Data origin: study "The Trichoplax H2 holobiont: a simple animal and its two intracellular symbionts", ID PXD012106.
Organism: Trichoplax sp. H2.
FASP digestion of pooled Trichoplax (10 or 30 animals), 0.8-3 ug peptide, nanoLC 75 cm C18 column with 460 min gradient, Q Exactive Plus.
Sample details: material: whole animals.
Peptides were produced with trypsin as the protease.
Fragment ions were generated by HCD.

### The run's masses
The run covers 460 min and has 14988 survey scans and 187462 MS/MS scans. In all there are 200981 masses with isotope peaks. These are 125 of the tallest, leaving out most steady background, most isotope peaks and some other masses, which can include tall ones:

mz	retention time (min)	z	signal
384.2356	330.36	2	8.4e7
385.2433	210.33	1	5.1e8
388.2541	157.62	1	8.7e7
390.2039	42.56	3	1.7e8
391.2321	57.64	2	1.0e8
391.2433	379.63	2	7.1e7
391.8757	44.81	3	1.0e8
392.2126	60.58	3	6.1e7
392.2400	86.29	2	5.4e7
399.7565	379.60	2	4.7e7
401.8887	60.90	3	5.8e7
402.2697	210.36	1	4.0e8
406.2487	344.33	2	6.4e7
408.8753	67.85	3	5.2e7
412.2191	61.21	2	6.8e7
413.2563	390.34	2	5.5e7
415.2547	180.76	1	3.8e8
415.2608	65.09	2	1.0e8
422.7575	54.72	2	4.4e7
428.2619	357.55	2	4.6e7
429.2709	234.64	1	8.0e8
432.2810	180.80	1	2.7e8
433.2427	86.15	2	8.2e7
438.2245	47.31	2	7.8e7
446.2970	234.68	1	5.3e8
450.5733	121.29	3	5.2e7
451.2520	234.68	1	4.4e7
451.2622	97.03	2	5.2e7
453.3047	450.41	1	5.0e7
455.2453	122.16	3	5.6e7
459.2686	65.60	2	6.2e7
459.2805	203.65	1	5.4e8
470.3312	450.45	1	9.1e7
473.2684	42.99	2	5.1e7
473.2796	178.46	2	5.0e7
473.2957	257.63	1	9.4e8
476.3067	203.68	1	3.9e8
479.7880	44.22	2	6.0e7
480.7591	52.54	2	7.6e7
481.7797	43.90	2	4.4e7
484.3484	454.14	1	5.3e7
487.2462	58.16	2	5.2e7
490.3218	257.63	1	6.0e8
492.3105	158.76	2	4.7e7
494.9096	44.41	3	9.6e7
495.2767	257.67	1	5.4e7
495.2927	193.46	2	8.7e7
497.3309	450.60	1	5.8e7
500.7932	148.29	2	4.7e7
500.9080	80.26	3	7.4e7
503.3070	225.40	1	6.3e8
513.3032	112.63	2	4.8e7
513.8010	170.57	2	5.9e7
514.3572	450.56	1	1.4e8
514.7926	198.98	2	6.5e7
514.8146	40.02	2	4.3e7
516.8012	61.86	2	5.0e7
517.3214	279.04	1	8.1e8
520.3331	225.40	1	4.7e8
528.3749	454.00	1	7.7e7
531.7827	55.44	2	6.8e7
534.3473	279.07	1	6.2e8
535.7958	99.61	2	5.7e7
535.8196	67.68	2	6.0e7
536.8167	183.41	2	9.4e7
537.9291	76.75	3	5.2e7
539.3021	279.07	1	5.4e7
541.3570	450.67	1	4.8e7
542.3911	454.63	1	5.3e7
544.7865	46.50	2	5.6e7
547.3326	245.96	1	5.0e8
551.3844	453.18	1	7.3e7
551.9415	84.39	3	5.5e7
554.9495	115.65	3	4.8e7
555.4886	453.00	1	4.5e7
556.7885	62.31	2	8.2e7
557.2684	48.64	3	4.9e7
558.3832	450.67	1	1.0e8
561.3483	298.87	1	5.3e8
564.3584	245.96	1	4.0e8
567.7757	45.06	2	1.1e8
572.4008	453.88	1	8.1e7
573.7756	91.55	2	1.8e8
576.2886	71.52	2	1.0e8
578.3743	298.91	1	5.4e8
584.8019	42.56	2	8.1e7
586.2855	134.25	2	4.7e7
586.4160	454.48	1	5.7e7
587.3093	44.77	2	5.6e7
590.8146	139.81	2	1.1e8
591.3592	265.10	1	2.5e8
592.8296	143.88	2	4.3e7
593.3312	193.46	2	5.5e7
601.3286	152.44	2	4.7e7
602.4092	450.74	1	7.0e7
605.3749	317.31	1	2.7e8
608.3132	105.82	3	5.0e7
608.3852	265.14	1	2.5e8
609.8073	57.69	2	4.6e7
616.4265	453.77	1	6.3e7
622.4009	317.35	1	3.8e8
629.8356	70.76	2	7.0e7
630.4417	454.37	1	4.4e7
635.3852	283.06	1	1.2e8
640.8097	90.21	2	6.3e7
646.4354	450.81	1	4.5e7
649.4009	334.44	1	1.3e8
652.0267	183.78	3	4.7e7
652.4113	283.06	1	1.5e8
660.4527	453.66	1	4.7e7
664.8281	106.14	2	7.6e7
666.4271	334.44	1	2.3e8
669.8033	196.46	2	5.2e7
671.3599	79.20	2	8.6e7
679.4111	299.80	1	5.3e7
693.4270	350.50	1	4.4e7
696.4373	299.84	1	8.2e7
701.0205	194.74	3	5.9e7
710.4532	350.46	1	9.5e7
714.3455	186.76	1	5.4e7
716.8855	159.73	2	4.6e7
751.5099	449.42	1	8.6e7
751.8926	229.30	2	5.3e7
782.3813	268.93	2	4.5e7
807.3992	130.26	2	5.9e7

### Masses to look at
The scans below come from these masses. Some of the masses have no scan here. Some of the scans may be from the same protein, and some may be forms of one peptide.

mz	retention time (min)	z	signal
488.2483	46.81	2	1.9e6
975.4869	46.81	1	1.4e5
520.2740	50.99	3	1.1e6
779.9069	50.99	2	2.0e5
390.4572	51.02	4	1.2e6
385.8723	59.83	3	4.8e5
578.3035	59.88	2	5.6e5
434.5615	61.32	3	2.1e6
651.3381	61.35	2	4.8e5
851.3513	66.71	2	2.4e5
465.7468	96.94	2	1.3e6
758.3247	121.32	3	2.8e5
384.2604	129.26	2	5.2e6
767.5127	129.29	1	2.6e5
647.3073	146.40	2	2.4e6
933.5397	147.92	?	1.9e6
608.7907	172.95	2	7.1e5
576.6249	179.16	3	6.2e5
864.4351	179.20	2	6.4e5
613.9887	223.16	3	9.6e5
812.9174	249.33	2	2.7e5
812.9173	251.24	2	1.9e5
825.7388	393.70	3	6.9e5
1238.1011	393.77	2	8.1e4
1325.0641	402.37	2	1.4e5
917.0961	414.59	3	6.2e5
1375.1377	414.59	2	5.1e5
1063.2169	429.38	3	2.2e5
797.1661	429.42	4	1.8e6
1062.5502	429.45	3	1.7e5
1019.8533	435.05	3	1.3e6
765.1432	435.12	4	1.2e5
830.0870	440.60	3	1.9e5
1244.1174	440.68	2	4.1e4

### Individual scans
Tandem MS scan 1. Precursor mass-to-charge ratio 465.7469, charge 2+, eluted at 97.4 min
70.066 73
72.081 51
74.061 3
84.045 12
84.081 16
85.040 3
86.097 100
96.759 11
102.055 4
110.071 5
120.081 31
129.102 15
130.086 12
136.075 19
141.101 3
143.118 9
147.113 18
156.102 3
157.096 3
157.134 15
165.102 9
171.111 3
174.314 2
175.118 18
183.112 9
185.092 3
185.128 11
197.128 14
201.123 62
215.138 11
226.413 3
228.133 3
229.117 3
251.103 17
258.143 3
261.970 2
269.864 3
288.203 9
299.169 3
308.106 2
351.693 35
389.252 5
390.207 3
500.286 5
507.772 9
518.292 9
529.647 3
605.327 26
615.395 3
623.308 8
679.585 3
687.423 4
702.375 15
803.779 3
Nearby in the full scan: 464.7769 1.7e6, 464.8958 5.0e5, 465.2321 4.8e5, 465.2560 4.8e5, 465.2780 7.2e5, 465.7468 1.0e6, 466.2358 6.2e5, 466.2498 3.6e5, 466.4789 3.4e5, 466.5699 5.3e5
Top candidate: DIPSETIR (0.99)
Peak annotations:
70.066: immonium P
74.061: immonium T
84.045: immonium E-H2O
86.097: immonium L/I
102.055: immonium E
157.096: internal PS-CO
175.118: y1
185.092: internal PS
197.128: internal TI-H2O
201.123: a2
215.138: internal TI
229.117: b2
288.203: y2
351.693: y6^2
389.252: y3
500.286: y4-H2O
518.292: y4
605.327: y5
702.375: y6

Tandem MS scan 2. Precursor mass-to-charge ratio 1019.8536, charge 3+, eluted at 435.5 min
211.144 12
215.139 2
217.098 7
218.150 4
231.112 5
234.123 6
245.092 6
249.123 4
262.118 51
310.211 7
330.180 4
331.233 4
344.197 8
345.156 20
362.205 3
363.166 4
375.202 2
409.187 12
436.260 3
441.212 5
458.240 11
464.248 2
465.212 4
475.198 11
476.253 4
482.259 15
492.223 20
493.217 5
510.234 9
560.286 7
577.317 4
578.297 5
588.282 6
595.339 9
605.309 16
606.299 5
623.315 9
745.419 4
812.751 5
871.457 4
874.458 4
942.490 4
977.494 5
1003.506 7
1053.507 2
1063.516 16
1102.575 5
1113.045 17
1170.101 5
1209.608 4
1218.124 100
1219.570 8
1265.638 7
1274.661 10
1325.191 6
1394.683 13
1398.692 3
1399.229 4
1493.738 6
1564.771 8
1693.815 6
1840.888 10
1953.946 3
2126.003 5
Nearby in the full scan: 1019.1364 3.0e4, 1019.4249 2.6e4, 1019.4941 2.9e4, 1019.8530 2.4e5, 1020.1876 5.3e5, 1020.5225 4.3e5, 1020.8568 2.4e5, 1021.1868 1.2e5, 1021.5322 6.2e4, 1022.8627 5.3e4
Top candidate: FNFTLPIVGDIFEAVEYVEEREEIAK (0.99)
Peak annotations:
211.144: internal LP
215.139: internal TL
218.150: y2
231.112: internal FT-H2O
234.123: a2
245.092: b2-NH3
249.123: internal FT
262.118: b2
310.211: internal PIV
331.233: y3
344.197: internal FTL-H2O
345.156: internal NFT-H2O
362.205: internal FTL
363.166: internal NFT
409.187: b3
482.259: internal PIVGD
492.223: b4-H2O
493.217: b4-NH3
510.234: b4
605.309: b5-H2O
606.299: b5-NH3
623.315: b5
745.419: y6
874.458: y7
977.494: y16^2
1003.506: y8
1063.516: y18^2
1102.575: y9
1113.045: y19^2
1209.608: y21-NH3^2
1218.124: y21^2
1265.638: y10
1274.661: y22^2
1325.191: y23^2
1394.683: y11
1493.738: b13
1564.771: y13
1693.815: y14
1840.888: y15
1953.946: y16
2126.003: y18

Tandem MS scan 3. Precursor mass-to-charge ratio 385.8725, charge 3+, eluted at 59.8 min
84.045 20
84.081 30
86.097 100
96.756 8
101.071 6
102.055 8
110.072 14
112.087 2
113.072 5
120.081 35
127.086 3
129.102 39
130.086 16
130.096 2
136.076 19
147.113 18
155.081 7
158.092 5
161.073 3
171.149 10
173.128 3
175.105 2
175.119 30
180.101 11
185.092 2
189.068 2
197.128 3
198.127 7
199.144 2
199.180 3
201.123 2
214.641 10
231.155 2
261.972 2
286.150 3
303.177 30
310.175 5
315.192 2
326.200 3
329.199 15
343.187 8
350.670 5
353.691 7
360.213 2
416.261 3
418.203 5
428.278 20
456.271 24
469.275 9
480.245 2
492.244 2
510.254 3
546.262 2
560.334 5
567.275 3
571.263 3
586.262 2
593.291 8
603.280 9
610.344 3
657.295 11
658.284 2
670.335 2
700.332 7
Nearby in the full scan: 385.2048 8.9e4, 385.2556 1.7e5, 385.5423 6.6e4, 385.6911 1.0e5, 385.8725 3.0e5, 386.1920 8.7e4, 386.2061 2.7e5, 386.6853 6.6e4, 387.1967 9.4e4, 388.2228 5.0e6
Top candidate: RWIPGQDQR (0.99)
Peak annotations:
84.045: immonium Q-NH3
86.097: immonium L/I
101.071: immonium Q
112.087: immonium R-NH3
127.086: internal PG-CO
155.081: internal PG
158.092: y1-NH3
175.119: y1
286.150: y2-NH3
303.177: y2
315.192: a2
343.187: b2
350.670: y6^2
418.203: y3
428.278: a3
456.271: b3
546.262: y4
586.262: y5-NH3
603.280: y5
610.344: b5
700.332: y6

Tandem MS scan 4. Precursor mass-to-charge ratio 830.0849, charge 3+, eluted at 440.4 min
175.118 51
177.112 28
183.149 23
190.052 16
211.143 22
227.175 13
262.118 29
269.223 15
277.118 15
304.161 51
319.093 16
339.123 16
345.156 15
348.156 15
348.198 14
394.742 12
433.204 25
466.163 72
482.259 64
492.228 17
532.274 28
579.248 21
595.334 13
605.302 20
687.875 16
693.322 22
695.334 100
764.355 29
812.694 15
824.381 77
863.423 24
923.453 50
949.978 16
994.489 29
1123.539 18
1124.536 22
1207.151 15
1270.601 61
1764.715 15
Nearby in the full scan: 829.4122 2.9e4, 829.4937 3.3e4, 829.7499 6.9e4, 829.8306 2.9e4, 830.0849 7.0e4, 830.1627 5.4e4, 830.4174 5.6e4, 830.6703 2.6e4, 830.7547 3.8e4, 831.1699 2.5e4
Top candidate: FNFTLPIVGDIFEAVEYVEER selected as M+1 (0.99)
Peak annotations:
175.118: y1
183.149: internal LP-CO
211.143: internal LP
262.118: b2
277.118: internal FE
304.161: y2
348.156: internal FEA
433.204: y3
482.259: internal PIVGD
492.228: b4-H2O
532.274: y4
605.302: b5-H2O
695.334: y5
824.381: y6
923.453: y7
994.489: y8
1123.539: y9
1124.536: y9 M+1
1270.601: y10

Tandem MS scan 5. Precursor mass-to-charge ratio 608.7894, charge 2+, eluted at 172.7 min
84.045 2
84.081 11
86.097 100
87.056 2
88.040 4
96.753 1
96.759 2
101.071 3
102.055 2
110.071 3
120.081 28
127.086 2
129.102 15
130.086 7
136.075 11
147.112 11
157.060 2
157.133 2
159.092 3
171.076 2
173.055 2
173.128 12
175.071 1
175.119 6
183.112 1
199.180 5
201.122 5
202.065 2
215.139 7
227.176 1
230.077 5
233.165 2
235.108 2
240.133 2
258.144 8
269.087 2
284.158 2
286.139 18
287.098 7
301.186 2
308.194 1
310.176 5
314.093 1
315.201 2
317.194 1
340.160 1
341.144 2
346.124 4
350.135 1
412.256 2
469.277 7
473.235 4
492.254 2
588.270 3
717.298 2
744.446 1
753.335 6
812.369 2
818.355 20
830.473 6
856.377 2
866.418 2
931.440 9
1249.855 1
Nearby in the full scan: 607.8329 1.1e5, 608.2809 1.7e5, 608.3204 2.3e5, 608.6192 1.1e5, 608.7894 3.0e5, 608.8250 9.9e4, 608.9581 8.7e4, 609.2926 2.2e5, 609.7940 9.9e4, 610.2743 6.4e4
Top candidate: DGLITEDYYK (0.99)
Peak annotations:
84.045: immonium E-H2O
84.081: immonium K-NH3
86.097: immonium L/I
88.040: a1
102.055: immonium E
129.102: y1-H2O
130.086: y1-NH3
136.075: immonium Y
147.112: y1
173.055: b2
199.180: internal LI-CO
215.139: internal IT
227.176: internal LI
258.144: a3
286.139: b3
310.176: y2
346.124: internal TED
473.235: y3
588.270: y4
818.355: y6
931.440: y7
Probable co-eluting peptide: DNGVTFIGPPAK, charge 2, m/z 608.32; its peaks: b2 230.077, b3 287.098, y3 315.201, y4 412.256, y5 469.277, y8 830.473

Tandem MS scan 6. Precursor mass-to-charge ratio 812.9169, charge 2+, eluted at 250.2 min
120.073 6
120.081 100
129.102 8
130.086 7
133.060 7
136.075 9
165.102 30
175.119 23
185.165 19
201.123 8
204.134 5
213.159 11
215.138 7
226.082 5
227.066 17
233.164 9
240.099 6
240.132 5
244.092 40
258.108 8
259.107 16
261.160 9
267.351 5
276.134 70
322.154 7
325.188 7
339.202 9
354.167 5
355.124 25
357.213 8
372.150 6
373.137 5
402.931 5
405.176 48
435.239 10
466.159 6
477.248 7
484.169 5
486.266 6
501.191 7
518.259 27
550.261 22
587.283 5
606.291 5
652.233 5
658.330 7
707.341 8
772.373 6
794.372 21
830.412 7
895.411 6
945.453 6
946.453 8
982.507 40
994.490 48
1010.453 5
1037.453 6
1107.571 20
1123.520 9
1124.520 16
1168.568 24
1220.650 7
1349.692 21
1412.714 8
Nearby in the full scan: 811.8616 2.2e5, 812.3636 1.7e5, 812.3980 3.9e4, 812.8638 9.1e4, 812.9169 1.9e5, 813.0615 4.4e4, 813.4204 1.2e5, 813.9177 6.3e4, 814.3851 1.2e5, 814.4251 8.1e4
Top candidate: FQELISLSTEC(+57.02)LGK (0.99)
Peak annotations:
120.081: immonium F
129.102: y1-H2O
130.086: y1-NH3
201.123: internal IS
204.134: y2
240.099: internal QE-H2O
258.108: internal QE
259.107: b2-NH3
276.134: b2
405.176: b3
477.248: y4
518.259: b4
606.291: y5
707.341: y6
794.372: y7
994.490: y9
1107.571: y10
1220.650: y11
1349.692: y12

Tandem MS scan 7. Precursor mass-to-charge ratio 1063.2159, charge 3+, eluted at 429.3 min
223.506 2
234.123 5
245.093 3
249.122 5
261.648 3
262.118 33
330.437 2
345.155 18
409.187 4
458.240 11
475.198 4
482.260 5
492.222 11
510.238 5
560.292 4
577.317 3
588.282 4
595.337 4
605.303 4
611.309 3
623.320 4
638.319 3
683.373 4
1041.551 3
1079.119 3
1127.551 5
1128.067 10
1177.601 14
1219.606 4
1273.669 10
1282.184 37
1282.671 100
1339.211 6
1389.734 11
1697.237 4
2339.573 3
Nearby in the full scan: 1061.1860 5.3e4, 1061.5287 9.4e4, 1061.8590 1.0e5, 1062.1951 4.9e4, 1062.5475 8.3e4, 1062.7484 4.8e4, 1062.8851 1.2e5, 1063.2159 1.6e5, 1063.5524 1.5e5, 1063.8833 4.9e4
Top candidate: FNFTLPIVGDIFEAVEYVEEREEIAKK selected as M+2 (0.60)
Peak annotations:
234.123: a2
245.093: b2-NH3
262.118: b2
409.187: b3
482.260: internal PIVGD
492.222: b4-H2O
510.238: b4
605.303: b5-H2O
623.320: b5
1041.551: y17^2
1127.551: y19^2
1273.669: y22-NH3^2
1282.184: y22^2

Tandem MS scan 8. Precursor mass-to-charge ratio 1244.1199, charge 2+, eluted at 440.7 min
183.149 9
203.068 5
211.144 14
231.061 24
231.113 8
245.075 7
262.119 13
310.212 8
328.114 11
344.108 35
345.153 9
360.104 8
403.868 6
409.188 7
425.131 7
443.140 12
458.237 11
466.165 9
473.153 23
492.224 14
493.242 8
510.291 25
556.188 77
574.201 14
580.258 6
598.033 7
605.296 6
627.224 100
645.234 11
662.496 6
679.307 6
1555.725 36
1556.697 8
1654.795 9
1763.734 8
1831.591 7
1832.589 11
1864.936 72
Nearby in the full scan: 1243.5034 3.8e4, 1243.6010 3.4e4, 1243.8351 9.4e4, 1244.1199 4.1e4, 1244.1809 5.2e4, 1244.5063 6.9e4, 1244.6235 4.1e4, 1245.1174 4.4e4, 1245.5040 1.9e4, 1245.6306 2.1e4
Top candidate: FNFTLPIVGDIFEAVEYVEER (0.90)
Peak annotations:
262.119: b2
310.212: internal PIV
409.188: b3
492.224: b4-H2O
1555.725: y13
1654.795: y14
1864.936: y16

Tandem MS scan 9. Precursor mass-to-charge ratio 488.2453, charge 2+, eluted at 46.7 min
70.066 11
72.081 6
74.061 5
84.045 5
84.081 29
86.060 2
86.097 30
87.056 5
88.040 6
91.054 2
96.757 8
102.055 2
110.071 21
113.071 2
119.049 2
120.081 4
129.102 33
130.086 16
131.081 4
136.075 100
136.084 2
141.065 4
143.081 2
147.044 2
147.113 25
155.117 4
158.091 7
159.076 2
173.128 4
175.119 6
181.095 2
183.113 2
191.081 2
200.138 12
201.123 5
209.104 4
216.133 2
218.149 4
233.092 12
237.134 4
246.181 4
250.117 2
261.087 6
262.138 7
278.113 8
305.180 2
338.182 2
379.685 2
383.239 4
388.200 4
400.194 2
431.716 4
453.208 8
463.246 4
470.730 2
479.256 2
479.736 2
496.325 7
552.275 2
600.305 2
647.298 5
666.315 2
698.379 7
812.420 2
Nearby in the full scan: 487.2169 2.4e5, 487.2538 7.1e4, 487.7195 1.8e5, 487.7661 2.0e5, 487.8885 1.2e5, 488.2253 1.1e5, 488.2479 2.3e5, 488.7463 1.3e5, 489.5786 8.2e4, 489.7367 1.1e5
Top candidate: YNSDLHVK (0.90)
Peak annotations:
72.081: immonium V
84.081: immonium K-NH3
86.097: immonium L/I
87.056: immonium N
88.040: immonium D
110.071: immonium H
129.102: y1-H2O
130.086: y1-NH3
136.075: immonium Y
147.113: y1
237.134: internal HV
246.181: y2
250.117: a2
261.087: b2-NH3
278.113: b2
383.239: y3
453.208: internal SDLH
479.736: precursor-NH3^2
496.325: y4
698.379: y6
812.420: y7

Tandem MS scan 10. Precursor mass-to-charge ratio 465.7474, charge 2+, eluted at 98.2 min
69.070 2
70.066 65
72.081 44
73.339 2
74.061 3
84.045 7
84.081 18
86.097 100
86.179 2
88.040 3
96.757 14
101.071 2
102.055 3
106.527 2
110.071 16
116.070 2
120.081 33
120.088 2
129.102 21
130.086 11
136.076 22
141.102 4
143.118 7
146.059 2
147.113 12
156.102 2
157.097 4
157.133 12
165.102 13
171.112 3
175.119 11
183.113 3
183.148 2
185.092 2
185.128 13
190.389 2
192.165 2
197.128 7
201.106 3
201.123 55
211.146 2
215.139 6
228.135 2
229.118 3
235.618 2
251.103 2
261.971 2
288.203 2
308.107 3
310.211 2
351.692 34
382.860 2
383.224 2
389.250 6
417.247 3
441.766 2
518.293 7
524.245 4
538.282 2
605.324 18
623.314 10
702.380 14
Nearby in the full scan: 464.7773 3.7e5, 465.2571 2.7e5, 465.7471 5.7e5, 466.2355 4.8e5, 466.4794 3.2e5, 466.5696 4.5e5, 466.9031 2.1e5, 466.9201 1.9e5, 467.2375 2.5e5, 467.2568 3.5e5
Same precursor as scan 1. Recurring here: scan 1's b2, y1, y2, y3, y4, y5, y6 and y6^2.
Top candidate: DIPSETIR (0.99)
Peak annotations:
70.066: immonium P
74.061: immonium T
84.045: immonium E-H2O
86.097: immonium L/I
88.040: a1
102.055: immonium E
157.097: internal PS-CO
175.119: y1
183.148: internal IP-CO
185.092: internal PS
197.128: internal TI-H2O
201.123: a2
211.146: internal IP
215.139: internal TI
229.118: b2
288.203: y2
351.692: y6^2
389.250: y3
518.293: y4
605.324: y5
702.380: y6

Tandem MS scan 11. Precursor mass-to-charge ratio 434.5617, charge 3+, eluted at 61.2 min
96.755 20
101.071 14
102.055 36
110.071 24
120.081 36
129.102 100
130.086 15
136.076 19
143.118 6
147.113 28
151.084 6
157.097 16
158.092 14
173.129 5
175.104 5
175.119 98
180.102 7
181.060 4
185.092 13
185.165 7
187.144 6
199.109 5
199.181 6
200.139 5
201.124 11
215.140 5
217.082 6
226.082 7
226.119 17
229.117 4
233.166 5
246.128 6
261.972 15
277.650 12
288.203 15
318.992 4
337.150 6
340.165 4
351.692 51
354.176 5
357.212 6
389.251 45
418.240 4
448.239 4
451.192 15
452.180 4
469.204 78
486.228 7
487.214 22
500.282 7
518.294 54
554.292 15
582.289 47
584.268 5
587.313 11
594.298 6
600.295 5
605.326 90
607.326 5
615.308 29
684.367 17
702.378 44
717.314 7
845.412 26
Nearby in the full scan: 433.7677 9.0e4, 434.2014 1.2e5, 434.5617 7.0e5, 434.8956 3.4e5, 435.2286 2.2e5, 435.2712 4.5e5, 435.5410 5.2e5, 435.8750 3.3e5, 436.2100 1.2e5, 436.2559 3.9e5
Against scan 10, this peptide measures about 371.18 Da heavier. Shared peaks include that scan's y1, y2, y3, y4, y5, y6 and y6^2. Moved by the same mass: scan 10's b2 to 600.295 (b5 here).
Top candidate: ENKDIPSETIR (0.99)
Peak annotations:
102.055: a1
157.097: internal PS-CO
158.092: y1-NH3
175.119: y1
185.092: internal PS
187.144: internal TI-CO
201.124: internal DI-CO
215.140: internal TI
217.082: internal SE
226.082: b2-H2O
229.117: internal DI
288.203: y2
351.692: y6^2
354.176: b3-H2O
357.212: internal KDI
389.251: y3
469.204: b4-H2O
487.214: b4
500.282: y4-H2O
518.294: y4
582.289: b5-H2O
587.313: y5-H2O
600.295: b5
605.326: y5
684.367: y6-H2O
702.378: y6

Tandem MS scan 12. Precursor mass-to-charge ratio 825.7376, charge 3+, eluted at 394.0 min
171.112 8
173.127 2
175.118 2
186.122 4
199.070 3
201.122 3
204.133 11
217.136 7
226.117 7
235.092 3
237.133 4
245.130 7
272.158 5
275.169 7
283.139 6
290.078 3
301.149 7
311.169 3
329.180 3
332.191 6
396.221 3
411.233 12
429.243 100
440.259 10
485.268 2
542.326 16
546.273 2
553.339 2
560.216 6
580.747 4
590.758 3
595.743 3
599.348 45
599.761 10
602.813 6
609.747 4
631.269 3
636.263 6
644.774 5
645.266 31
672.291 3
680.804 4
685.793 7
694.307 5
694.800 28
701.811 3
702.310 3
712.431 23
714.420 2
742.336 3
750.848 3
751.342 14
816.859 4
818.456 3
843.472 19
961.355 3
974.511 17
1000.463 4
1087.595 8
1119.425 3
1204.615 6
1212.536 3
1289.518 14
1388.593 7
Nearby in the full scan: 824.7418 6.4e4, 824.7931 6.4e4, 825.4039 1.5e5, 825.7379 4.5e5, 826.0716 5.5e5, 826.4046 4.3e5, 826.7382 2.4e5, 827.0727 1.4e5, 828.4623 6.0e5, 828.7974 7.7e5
Top candidate: AVTGPTKDDDC(+57.02)EVLMMIGLPGAGK (0.99)
Peak annotations:
171.112: b2
173.127: internal VT-CO
186.122: y2-H2O
201.122: internal VT
204.133: y2
217.136: internal LM-CO
226.117: internal PGA
245.130: internal LM
272.158: b3
275.169: y3
283.139: internal PGAG
290.078: internal C(+57.02)E
311.169: b4-H2O
329.180: b4
332.191: y4
429.243: y5
542.326: y6
580.747: b11^2
599.348: y7
636.263: b12-H2O^2
645.266: b12^2
685.793: b13-H2O^2
694.800: b13^2
712.431: y8
742.336: b14-H2O^2
751.342: b14^2
816.859: b15^2
843.472: y9
974.511: y10
1087.595: y11
1289.518: b12
1388.593: b13

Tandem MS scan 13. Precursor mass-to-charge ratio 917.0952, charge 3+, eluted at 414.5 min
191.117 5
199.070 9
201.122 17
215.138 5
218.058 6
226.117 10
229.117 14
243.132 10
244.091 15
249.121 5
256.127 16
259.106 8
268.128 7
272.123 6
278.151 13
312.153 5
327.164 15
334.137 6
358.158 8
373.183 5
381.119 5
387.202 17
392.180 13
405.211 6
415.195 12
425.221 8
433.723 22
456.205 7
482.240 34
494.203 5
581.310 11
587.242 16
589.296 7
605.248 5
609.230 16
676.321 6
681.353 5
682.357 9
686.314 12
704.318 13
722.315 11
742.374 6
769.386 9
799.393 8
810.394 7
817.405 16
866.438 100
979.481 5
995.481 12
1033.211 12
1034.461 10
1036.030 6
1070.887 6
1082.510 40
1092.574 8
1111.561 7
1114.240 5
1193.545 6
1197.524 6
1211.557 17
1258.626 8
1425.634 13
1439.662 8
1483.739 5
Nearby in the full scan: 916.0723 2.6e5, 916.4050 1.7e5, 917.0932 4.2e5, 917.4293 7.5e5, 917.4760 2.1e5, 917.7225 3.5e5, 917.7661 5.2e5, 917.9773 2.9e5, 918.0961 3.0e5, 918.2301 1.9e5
Top candidate: EFGVGDVIGC(+57.02)YLDLESEPSTVGFMK (0.99)
Peak annotations:
201.122: internal TV
215.138: internal LE-CO
218.058: internal GC(+57.02)
229.117: internal LD
243.132: internal LE
249.121: a2
259.106: b2-H2O
272.123: internal VGD
278.151: y2
334.137: b3
358.158: internal DLE
381.119: internal GC(+57.02)Y
392.180: internal YLD
405.211: internal TVGF
415.195: b4-H2O
425.221: y3
433.723: y8^2
482.240: y4
494.203: internal IGC(+57.02)Y
581.310: y5
587.242: b6-H2O
589.296: internal PSTVGF
605.248: b6
682.357: y6
686.314: b7-H2O
704.318: b7
769.386: y7
799.393: b8-H2O
817.405: b8
866.438: y8
995.481: y9
1034.461: b10
1082.510: y10
1193.545: y11-H2O
1197.524: b11
1211.557: y11
1425.634: b13
1439.662: y13

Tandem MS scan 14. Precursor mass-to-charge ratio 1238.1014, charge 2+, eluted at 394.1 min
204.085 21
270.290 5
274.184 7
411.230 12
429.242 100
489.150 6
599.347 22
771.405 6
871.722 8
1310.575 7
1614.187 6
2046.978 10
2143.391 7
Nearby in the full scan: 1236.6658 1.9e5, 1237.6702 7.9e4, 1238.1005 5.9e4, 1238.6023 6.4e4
Top candidate: AVTGPTKDDDC(+57.02)EVLMMIGLPGAGK (0.60)
Peak annotations:
429.242: y5
599.347: y7
2046.978: b19

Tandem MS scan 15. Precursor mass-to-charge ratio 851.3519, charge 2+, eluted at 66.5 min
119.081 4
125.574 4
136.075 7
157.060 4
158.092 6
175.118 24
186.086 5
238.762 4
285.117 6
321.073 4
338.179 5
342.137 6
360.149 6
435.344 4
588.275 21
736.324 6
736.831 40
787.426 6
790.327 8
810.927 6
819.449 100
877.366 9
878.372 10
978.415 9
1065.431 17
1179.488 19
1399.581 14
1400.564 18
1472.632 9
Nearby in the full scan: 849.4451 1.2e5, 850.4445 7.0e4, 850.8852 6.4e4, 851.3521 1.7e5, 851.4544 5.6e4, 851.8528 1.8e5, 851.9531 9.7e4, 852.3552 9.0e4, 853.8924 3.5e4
Top candidate: SSQGYNSTSSDSYYR (0.99)
Peak annotations:
136.075: immonium Y
157.060: b2-H2O
158.092: y1-NH3
175.118: y1
186.086: internal QG
285.117: b3-H2O
338.179: y2
342.137: b4-H2O
360.149: b4
588.275: y4
790.327: y6
877.366: y7
978.415: y8
1065.431: y9
1179.488: y10
1399.581: y12

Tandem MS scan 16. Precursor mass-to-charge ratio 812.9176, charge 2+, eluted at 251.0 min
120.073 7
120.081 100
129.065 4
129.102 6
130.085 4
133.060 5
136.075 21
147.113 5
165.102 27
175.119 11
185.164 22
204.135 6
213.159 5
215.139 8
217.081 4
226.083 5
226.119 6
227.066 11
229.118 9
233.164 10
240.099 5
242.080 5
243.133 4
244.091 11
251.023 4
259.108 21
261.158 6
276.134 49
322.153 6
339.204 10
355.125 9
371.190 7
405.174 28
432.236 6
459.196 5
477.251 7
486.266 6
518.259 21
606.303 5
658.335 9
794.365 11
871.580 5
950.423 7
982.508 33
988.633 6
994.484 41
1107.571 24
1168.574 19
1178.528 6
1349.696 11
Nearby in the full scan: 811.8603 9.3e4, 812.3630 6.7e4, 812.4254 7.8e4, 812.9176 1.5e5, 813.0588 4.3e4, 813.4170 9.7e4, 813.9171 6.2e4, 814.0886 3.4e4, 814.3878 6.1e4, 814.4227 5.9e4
The same precursor as scan 6. The peaks in common include scan 6's b3, b4, y2, y4, y7, y9, y10 and y12.
Top candidate: FQELISLSTEC(+57.02)LGK (0.99)
Peak annotations:
120.081: immonium F
129.102: y1-H2O
130.085: y1-NH3
147.113: y1
204.135: y2
215.139: internal EL-CO
243.133: internal EL
259.108: b2-NH3
276.134: b2
371.190: internal QEL
405.174: b3
477.251: y4
518.259: b4
794.365: y7
994.484: y9
1107.571: y10
1349.696: y12

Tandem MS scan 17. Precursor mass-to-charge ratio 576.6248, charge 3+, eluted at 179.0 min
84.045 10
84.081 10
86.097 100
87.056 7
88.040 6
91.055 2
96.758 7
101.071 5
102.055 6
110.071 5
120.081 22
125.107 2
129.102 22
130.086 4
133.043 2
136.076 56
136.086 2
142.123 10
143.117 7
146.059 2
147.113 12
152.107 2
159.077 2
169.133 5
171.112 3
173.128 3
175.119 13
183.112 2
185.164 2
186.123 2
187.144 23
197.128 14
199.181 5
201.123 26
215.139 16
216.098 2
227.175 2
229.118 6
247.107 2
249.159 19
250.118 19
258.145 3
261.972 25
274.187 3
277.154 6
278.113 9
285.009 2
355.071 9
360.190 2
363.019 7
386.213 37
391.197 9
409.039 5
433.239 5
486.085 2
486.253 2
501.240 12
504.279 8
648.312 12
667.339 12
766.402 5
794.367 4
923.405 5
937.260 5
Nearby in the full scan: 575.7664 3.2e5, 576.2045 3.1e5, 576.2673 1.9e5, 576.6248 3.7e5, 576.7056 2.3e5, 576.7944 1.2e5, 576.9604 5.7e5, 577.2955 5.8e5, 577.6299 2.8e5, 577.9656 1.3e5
Top candidate: NYILDQTNVYASAQK (0.99)
Peak annotations:
84.045: immonium Q-NH3
84.081: immonium K-NH3
86.097: immonium L/I
87.056: a1
88.040: immonium D
101.071: immonium Q
129.102: y1-H2O
130.086: y1-NH3
136.076: immonium Y
147.113: y1
250.118: a2
258.145: y2-NH3
278.113: b2
391.197: b3
433.239: y4
504.279: b4
667.339: y6
766.402: y7

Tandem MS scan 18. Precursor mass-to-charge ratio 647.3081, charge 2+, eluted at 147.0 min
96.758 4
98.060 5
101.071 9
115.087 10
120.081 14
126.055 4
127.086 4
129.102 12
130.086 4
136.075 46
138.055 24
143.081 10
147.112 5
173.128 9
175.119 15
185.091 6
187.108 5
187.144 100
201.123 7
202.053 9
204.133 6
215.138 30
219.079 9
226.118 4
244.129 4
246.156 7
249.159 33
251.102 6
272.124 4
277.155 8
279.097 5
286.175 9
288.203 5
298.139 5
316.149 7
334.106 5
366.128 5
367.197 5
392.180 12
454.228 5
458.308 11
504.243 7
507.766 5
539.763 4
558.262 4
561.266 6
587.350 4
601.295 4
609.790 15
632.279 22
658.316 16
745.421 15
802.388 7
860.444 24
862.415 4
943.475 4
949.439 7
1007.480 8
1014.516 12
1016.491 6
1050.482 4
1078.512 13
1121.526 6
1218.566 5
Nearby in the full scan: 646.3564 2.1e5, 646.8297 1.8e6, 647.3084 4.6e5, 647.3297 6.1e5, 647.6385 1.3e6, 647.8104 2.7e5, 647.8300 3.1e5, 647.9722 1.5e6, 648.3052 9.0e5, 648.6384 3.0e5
Top candidate: AATTSNFFSYGK (0.99)
Peak annotations:
115.087: a2
120.081: immonium F
129.102: y1-H2O
130.086: y1-NH3
136.075: immonium Y
143.081: b2
147.112: y1
187.108: y2-NH3
204.133: y2
226.118: b3-H2O
244.129: b3
367.197: y3
454.228: y4
601.295: y5
862.415: y7
949.439: y8
1050.482: y9
Probable co-eluting peptide: LSDYFPPPYKNDEEAR, charge 3, m/z 647.64; its peaks: y1 175.119, b2 201.123, y2 246.156, b3 316.149, y4 504.243, y9 1121.526, y10 1218.566

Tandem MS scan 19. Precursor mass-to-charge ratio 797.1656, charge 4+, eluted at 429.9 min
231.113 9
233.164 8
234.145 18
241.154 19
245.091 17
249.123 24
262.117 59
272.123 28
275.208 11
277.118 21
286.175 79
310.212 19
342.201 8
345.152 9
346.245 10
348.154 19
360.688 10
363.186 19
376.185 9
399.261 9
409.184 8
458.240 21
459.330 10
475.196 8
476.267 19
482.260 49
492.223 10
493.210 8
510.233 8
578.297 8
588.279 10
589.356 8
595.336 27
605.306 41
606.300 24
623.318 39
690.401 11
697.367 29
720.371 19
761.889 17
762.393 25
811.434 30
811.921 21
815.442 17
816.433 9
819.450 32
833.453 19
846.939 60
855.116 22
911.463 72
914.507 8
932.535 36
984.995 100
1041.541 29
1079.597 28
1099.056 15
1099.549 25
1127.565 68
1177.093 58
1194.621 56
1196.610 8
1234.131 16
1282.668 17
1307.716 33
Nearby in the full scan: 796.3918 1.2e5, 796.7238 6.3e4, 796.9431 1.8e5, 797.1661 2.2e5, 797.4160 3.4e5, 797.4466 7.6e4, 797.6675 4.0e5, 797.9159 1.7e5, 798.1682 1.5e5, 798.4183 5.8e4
Compared with scan 2, this peptide measures about 128.09 Da heavier. Recurring here: that scan's b2, b3, b4 and b5. Moved by the same mass, divided by the ion's charge: scan 2's y2 to 346.245 (y3 here), y3 to 459.330 (y4 here), y16^2 to 1041.541 (y17^2 here), y18^2 to 1127.565 (y19^2 here), y19^2 to 1177.093 (y20^2 here).
Top candidate: FNFTLPIVGDIFEAVEYVEEREEIAKK (0.99)
Peak annotations:
231.113: internal FT-H2O
245.091: b2-NH3
249.123: internal FT
262.117: b2
272.123: internal VGD
275.208: y2
277.118: internal FE
286.175: y5-NH3^2
310.212: internal PIV
346.245: y3
348.154: internal FEA
376.185: internal DIF
409.184: b3
459.330: y4
482.260: internal PIVGD
492.223: b4-H2O
493.210: b4-NH3
510.233: b4
605.306: b5-H2O
606.300: b5-NH3
623.318: b5
697.367: y11^2
720.371: b6
761.889: y12^2
762.393: y12^2 M+1
811.434: y13^2
815.442: b7-H2O
816.433: b7-NH3
833.453: b7
846.939: y14^2
855.116: y22^3
911.463: y15^2
914.507: b8-H2O
932.535: b8
984.995: y16^2
1041.541: y17^2
1099.056: y18^2
1099.549: y18^2 M+1
1127.565: y19^2
1177.093: y20^2
Probable co-eluting peptide: TALLDFLETLIESK, charge 2, m/z 796.94; its peaks: y2 234.145, y3 363.186, b4 399.261, y4 476.267, y5 589.356, y6 690.401, y7 819.450, y9 1079.597, y10 1194.621

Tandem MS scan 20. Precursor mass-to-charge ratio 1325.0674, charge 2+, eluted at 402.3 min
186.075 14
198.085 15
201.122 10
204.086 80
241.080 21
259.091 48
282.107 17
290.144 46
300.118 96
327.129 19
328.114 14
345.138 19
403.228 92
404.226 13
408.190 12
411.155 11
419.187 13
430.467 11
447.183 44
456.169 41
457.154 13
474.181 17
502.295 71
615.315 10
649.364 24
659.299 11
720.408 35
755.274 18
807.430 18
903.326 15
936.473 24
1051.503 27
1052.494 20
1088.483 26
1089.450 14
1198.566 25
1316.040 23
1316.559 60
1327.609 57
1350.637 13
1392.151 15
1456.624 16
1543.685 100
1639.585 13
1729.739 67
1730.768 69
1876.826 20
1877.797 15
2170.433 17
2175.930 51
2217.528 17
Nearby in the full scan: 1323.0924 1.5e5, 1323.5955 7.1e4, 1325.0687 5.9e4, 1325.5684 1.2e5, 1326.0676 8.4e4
Top candidate: QSEEPSDFWSEEFDESAFVLDR (0.99)
Peak annotations:
198.085: b2-H2O
241.080: internal EE-H2O
259.091: internal EE
282.107: internal PSD-H2O
290.144: y2
300.118: internal PSD
327.129: b3-H2O
328.114: b3-NH3
345.138: b3
403.228: y3
447.183: internal PSDF
456.169: b4-H2O
457.154: b4-NH3
474.181: b4
502.295: y4
649.364: y5
755.274: b7-H2O
807.430: y7
903.326: b8-NH3
936.473: y8
1051.503: y9
1088.483: y18^2
1198.566: y10
1327.609: y11
1543.685: y13
1876.826: y15
2175.930: y18

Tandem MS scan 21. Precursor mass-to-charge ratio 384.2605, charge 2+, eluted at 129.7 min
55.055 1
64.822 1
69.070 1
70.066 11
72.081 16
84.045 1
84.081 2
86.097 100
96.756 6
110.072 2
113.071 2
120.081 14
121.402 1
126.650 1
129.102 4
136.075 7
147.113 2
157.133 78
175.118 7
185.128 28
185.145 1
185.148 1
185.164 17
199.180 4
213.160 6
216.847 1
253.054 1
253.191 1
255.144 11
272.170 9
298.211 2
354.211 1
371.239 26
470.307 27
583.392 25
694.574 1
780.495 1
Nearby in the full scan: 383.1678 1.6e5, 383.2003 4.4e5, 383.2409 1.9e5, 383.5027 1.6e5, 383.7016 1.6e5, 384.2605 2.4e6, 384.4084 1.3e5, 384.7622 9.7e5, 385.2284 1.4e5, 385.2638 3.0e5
Top candidate: AIIVVPR (0.99)
Peak annotations:
70.066: immonium P
72.081: immonium V
86.097: immonium L/I
157.133: a2
175.118: y1
185.128: b2
185.164: internal IV-CO
213.160: internal IV
255.144: y2-NH3
272.170: y2
298.211: b3
354.211: y3-NH3
371.239: y3
470.307: y4
583.392: y5

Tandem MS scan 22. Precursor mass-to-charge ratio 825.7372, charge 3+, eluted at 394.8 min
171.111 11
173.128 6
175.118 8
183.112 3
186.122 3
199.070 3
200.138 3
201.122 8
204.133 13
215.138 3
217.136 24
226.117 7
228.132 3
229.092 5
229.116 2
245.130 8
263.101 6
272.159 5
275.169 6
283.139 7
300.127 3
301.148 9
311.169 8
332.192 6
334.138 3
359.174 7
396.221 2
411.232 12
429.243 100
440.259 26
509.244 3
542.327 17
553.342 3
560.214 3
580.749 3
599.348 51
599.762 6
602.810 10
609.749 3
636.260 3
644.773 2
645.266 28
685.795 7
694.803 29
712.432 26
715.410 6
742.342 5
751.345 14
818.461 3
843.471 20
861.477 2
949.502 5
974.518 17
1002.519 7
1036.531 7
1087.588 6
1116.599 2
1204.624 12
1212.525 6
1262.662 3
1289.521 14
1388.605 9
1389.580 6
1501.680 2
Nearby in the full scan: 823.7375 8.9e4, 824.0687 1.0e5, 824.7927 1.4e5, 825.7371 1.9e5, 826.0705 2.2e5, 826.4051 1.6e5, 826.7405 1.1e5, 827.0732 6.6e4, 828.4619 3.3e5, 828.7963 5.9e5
Same precursor as scan 12. Shared peaks include that scan's y4, y5, y6, y7, y8, y9, y10 and y11.
Top candidate: AVTGPTKDDDC(+57.02)EVLMMIGLPGAGK (0.99)
Peak annotations:
171.111: b2
173.128: internal VT-CO
183.112: internal VT-H2O
186.122: y2-H2O
201.122: internal VT
204.133: y2
217.136: internal LM-CO
226.117: internal PGA
229.116: internal EV
245.130: internal LM
272.159: b3
275.169: y3
283.139: internal PGAG
311.169: b4-H2O
332.192: y4
429.243: y5
542.327: y6
580.749: b11^2
599.348: y7
636.260: b12-H2O^2
645.266: b12^2
685.795: b13-H2O^2
694.803: b13^2
712.432: y8
742.342: b14-H2O^2
751.345: b14^2
843.471: y9
974.518: y10
1087.588: y11
1289.521: b12
1388.605: b13
1501.680: b14

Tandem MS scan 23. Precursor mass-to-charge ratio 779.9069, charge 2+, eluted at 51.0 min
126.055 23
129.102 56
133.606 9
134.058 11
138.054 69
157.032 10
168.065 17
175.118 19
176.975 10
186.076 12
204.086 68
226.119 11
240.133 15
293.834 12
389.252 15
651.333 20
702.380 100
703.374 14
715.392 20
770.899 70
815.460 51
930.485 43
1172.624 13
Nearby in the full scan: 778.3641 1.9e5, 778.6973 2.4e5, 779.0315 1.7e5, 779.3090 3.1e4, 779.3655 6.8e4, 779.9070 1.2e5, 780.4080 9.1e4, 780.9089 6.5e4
Against scan 11, the neutral mass is about 257.14 Da heavier. Shared peaks include that scan's y1, y3 and y6.
Top candidate: EKENKDIPSETIR (0.99)
Peak annotations:
175.118: y1
240.133: b2-H2O
389.252: y3
651.333: y11^2
702.380: y6
715.392: y12^2
770.899: precursor-H2O^2
815.460: y7
930.485: y8
1172.624: y10

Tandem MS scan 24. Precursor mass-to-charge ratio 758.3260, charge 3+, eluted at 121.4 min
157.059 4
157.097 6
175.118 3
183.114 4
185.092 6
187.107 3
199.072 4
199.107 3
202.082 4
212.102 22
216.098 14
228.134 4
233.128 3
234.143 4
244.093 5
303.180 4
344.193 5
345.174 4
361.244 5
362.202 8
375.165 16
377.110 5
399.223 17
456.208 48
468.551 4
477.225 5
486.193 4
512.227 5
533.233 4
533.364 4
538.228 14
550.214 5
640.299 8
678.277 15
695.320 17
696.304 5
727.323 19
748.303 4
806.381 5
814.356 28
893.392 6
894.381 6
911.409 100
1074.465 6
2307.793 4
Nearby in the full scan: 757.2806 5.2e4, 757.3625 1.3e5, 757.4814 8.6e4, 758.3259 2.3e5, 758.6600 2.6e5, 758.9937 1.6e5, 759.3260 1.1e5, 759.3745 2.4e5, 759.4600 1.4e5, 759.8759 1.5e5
Top candidate: GTPNYYSQNSSYPSSYDQSK (0.99)
Peak annotations:
157.097: internal PS-CO
185.092: internal PS
199.107: internal TP
202.082: internal NS
212.102: internal PN
216.098: internal SQ
228.134: a3
234.143: y2
244.093: internal DQ
344.193: y3-H2O
345.174: y3-NH3
362.202: y3
375.165: internal PNY
456.208: y8^2
477.225: y4
533.233: b5
538.228: internal PNYY
550.214: internal PSSYD
640.299: y5
678.277: b6-H2O
696.304: b6
727.323: y6
814.356: y7
894.381: y8-NH3
911.409: y8
1074.465: y9

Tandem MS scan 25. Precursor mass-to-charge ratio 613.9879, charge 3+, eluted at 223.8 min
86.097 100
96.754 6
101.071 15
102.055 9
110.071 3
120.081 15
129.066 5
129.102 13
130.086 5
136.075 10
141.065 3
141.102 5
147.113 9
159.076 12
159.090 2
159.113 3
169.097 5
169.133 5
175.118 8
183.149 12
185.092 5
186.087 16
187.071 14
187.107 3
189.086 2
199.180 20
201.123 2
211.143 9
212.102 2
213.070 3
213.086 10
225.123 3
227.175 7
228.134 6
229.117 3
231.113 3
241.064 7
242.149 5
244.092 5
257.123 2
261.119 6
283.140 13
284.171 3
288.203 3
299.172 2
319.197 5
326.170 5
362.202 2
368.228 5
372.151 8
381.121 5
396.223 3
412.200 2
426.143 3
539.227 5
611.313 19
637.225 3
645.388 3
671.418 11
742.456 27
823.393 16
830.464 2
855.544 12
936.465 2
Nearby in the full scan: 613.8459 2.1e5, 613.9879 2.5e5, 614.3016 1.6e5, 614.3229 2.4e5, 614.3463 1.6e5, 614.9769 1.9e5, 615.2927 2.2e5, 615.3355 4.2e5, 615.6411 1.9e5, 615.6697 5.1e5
Top candidate: ILQFSSVELPDPETHK (0.90)
Peak annotations:
86.097: immonium L/I
101.071: immonium Q
102.055: immonium E
110.071: immonium H
120.081: immonium F
129.102: y1-H2O
130.086: y1-NH3
147.113: y1
199.180: a2
227.175: b2
284.171: y2
326.170: internal LPD
412.200: y7^2
611.313: y5
823.393: y7

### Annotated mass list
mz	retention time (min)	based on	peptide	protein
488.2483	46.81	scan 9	YNSDLHVK	B30.2/SPRY domain-containing protein (B3SC93)
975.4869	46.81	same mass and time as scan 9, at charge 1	YNSDLHVK	B30.2/SPRY domain-containing protein (B3SC93)
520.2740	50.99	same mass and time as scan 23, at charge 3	EKENKDIPSETIR	B30.2/SPRY domain-containing protein (B3SC93)
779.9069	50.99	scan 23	EKENKDIPSETIR	B30.2/SPRY domain-containing protein (B3SC93)
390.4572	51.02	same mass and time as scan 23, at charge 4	EKENKDIPSETIR	B30.2/SPRY domain-containing protein (B3SC93)
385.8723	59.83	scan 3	RWIPGQDQR	B30.2/SPRY domain-containing protein (B3SC93)
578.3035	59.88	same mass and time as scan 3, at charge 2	RWIPGQDQR	B30.2/SPRY domain-containing protein (B3SC93)
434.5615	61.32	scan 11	ENKDIPSETIR	B30.2/SPRY domain-containing protein (B3SC93)
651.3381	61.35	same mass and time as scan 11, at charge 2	ENKDIPSETIR	B30.2/SPRY domain-containing protein (B3SC93)
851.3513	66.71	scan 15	SSQGYNSTSSDSYYR	B30.2/SPRY domain-containing protein (B3SC93)
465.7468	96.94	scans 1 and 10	DIPSETIR	B30.2/SPRY domain-containing protein (B3SC93)
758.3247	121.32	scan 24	GTPNYYSQNSSYPSSYDQSK	B30.2/SPRY domain-containing protein (B3SC93)
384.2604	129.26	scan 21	AIIVVPR	B30.2/SPRY domain-containing protein (B3SC93)
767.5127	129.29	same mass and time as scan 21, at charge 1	AIIVVPR	B30.2/SPRY domain-containing protein (B3SC93)
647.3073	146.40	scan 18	AATTSNFFSYGK	B30.2/SPRY domain-containing protein (B3SC93)
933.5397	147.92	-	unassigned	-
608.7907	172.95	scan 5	DGLITEDYYK	B30.2/SPRY domain-containing protein (B3SC93)
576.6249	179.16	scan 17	NYILDQTNVYASAQK	B30.2/SPRY domain-containing protein (B3SC93)
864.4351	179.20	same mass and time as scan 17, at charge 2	NYILDQTNVYASAQK	B30.2/SPRY domain-containing protein (B3SC93)
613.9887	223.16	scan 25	ILQFSSVELPDPETHK	B30.2/SPRY domain-containing protein (B3SC93)
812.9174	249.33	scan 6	FQELISLSTEC(+57.02)LGK	B30.2/SPRY domain-containing protein (B3SC93)
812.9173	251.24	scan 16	FQELISLSTEC(+57.02)LGK	B30.2/SPRY domain-containing protein (B3SC93)
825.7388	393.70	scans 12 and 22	AVTGPTKDDDC(+57.02)EVLMMIGLPGAGK	B30.2/SPRY domain-containing protein (B3SC93)
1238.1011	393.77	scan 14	AVTGPTKDDDC(+57.02)EVLMMIGLPGAGK (uncertain)	B30.2/SPRY domain-containing protein (B3SC93), if the peptide is right
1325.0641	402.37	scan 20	QSEEPSDFWSEEFDESAFVLDR	B30.2/SPRY domain-containing protein (B3SC93)
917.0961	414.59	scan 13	EFGVGDVIGC(+57.02)YLDLESEPSTVGFMK	B30.2/SPRY domain-containing protein (B3SC93)
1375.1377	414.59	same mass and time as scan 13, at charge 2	EFGVGDVIGC(+57.02)YLDLESEPSTVGFMK	B30.2/SPRY domain-containing protein (B3SC93)
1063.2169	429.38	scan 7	FNFTLPIVGDIFEAVEYVEEREEIAKK selected as M+2 (uncertain)	B30.2/SPRY domain-containing protein (B3SC93), if the peptide is right
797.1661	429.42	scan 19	FNFTLPIVGDIFEAVEYVEEREEIAKK	B30.2/SPRY domain-containing protein (B3SC93)
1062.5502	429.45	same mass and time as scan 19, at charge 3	FNFTLPIVGDIFEAVEYVEEREEIAKK	B30.2/SPRY domain-containing protein (B3SC93)
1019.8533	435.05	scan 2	FNFTLPIVGDIFEAVEYVEEREEIAK	B30.2/SPRY domain-containing protein (B3SC93)
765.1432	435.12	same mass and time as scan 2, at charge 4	FNFTLPIVGDIFEAVEYVEEREEIAK	B30.2/SPRY domain-containing protein (B3SC93)
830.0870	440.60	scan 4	FNFTLPIVGDIFEAVEYVEER selected as M+1	B30.2/SPRY domain-containing protein (B3SC93)
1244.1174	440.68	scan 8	FNFTLPIVGDIFEAVEYVEER	B30.2/SPRY domain-containing protein (B3SC93)

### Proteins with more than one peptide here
- Scans 1, 2, 3, 4, 5, 6, 8, 9, 10, 11, 12, 13, 15, 16, 17, 18, 19, 20, 21, 22, 23, 24 and 25: 19 peptides of B30.2/SPRY domain-containing protein (TRIADDRAFT_61890, B3SC93, Trichoplax adhaerens). These scans cover residues 271-300, 304-313, 340-355, 386-422, 485-508, 551-564, 575-589, 602-608, 621-633, 637-663, 724-732, 806-825 and 890-904 of its 906 residues. Scans 7 and 14 may belong here too.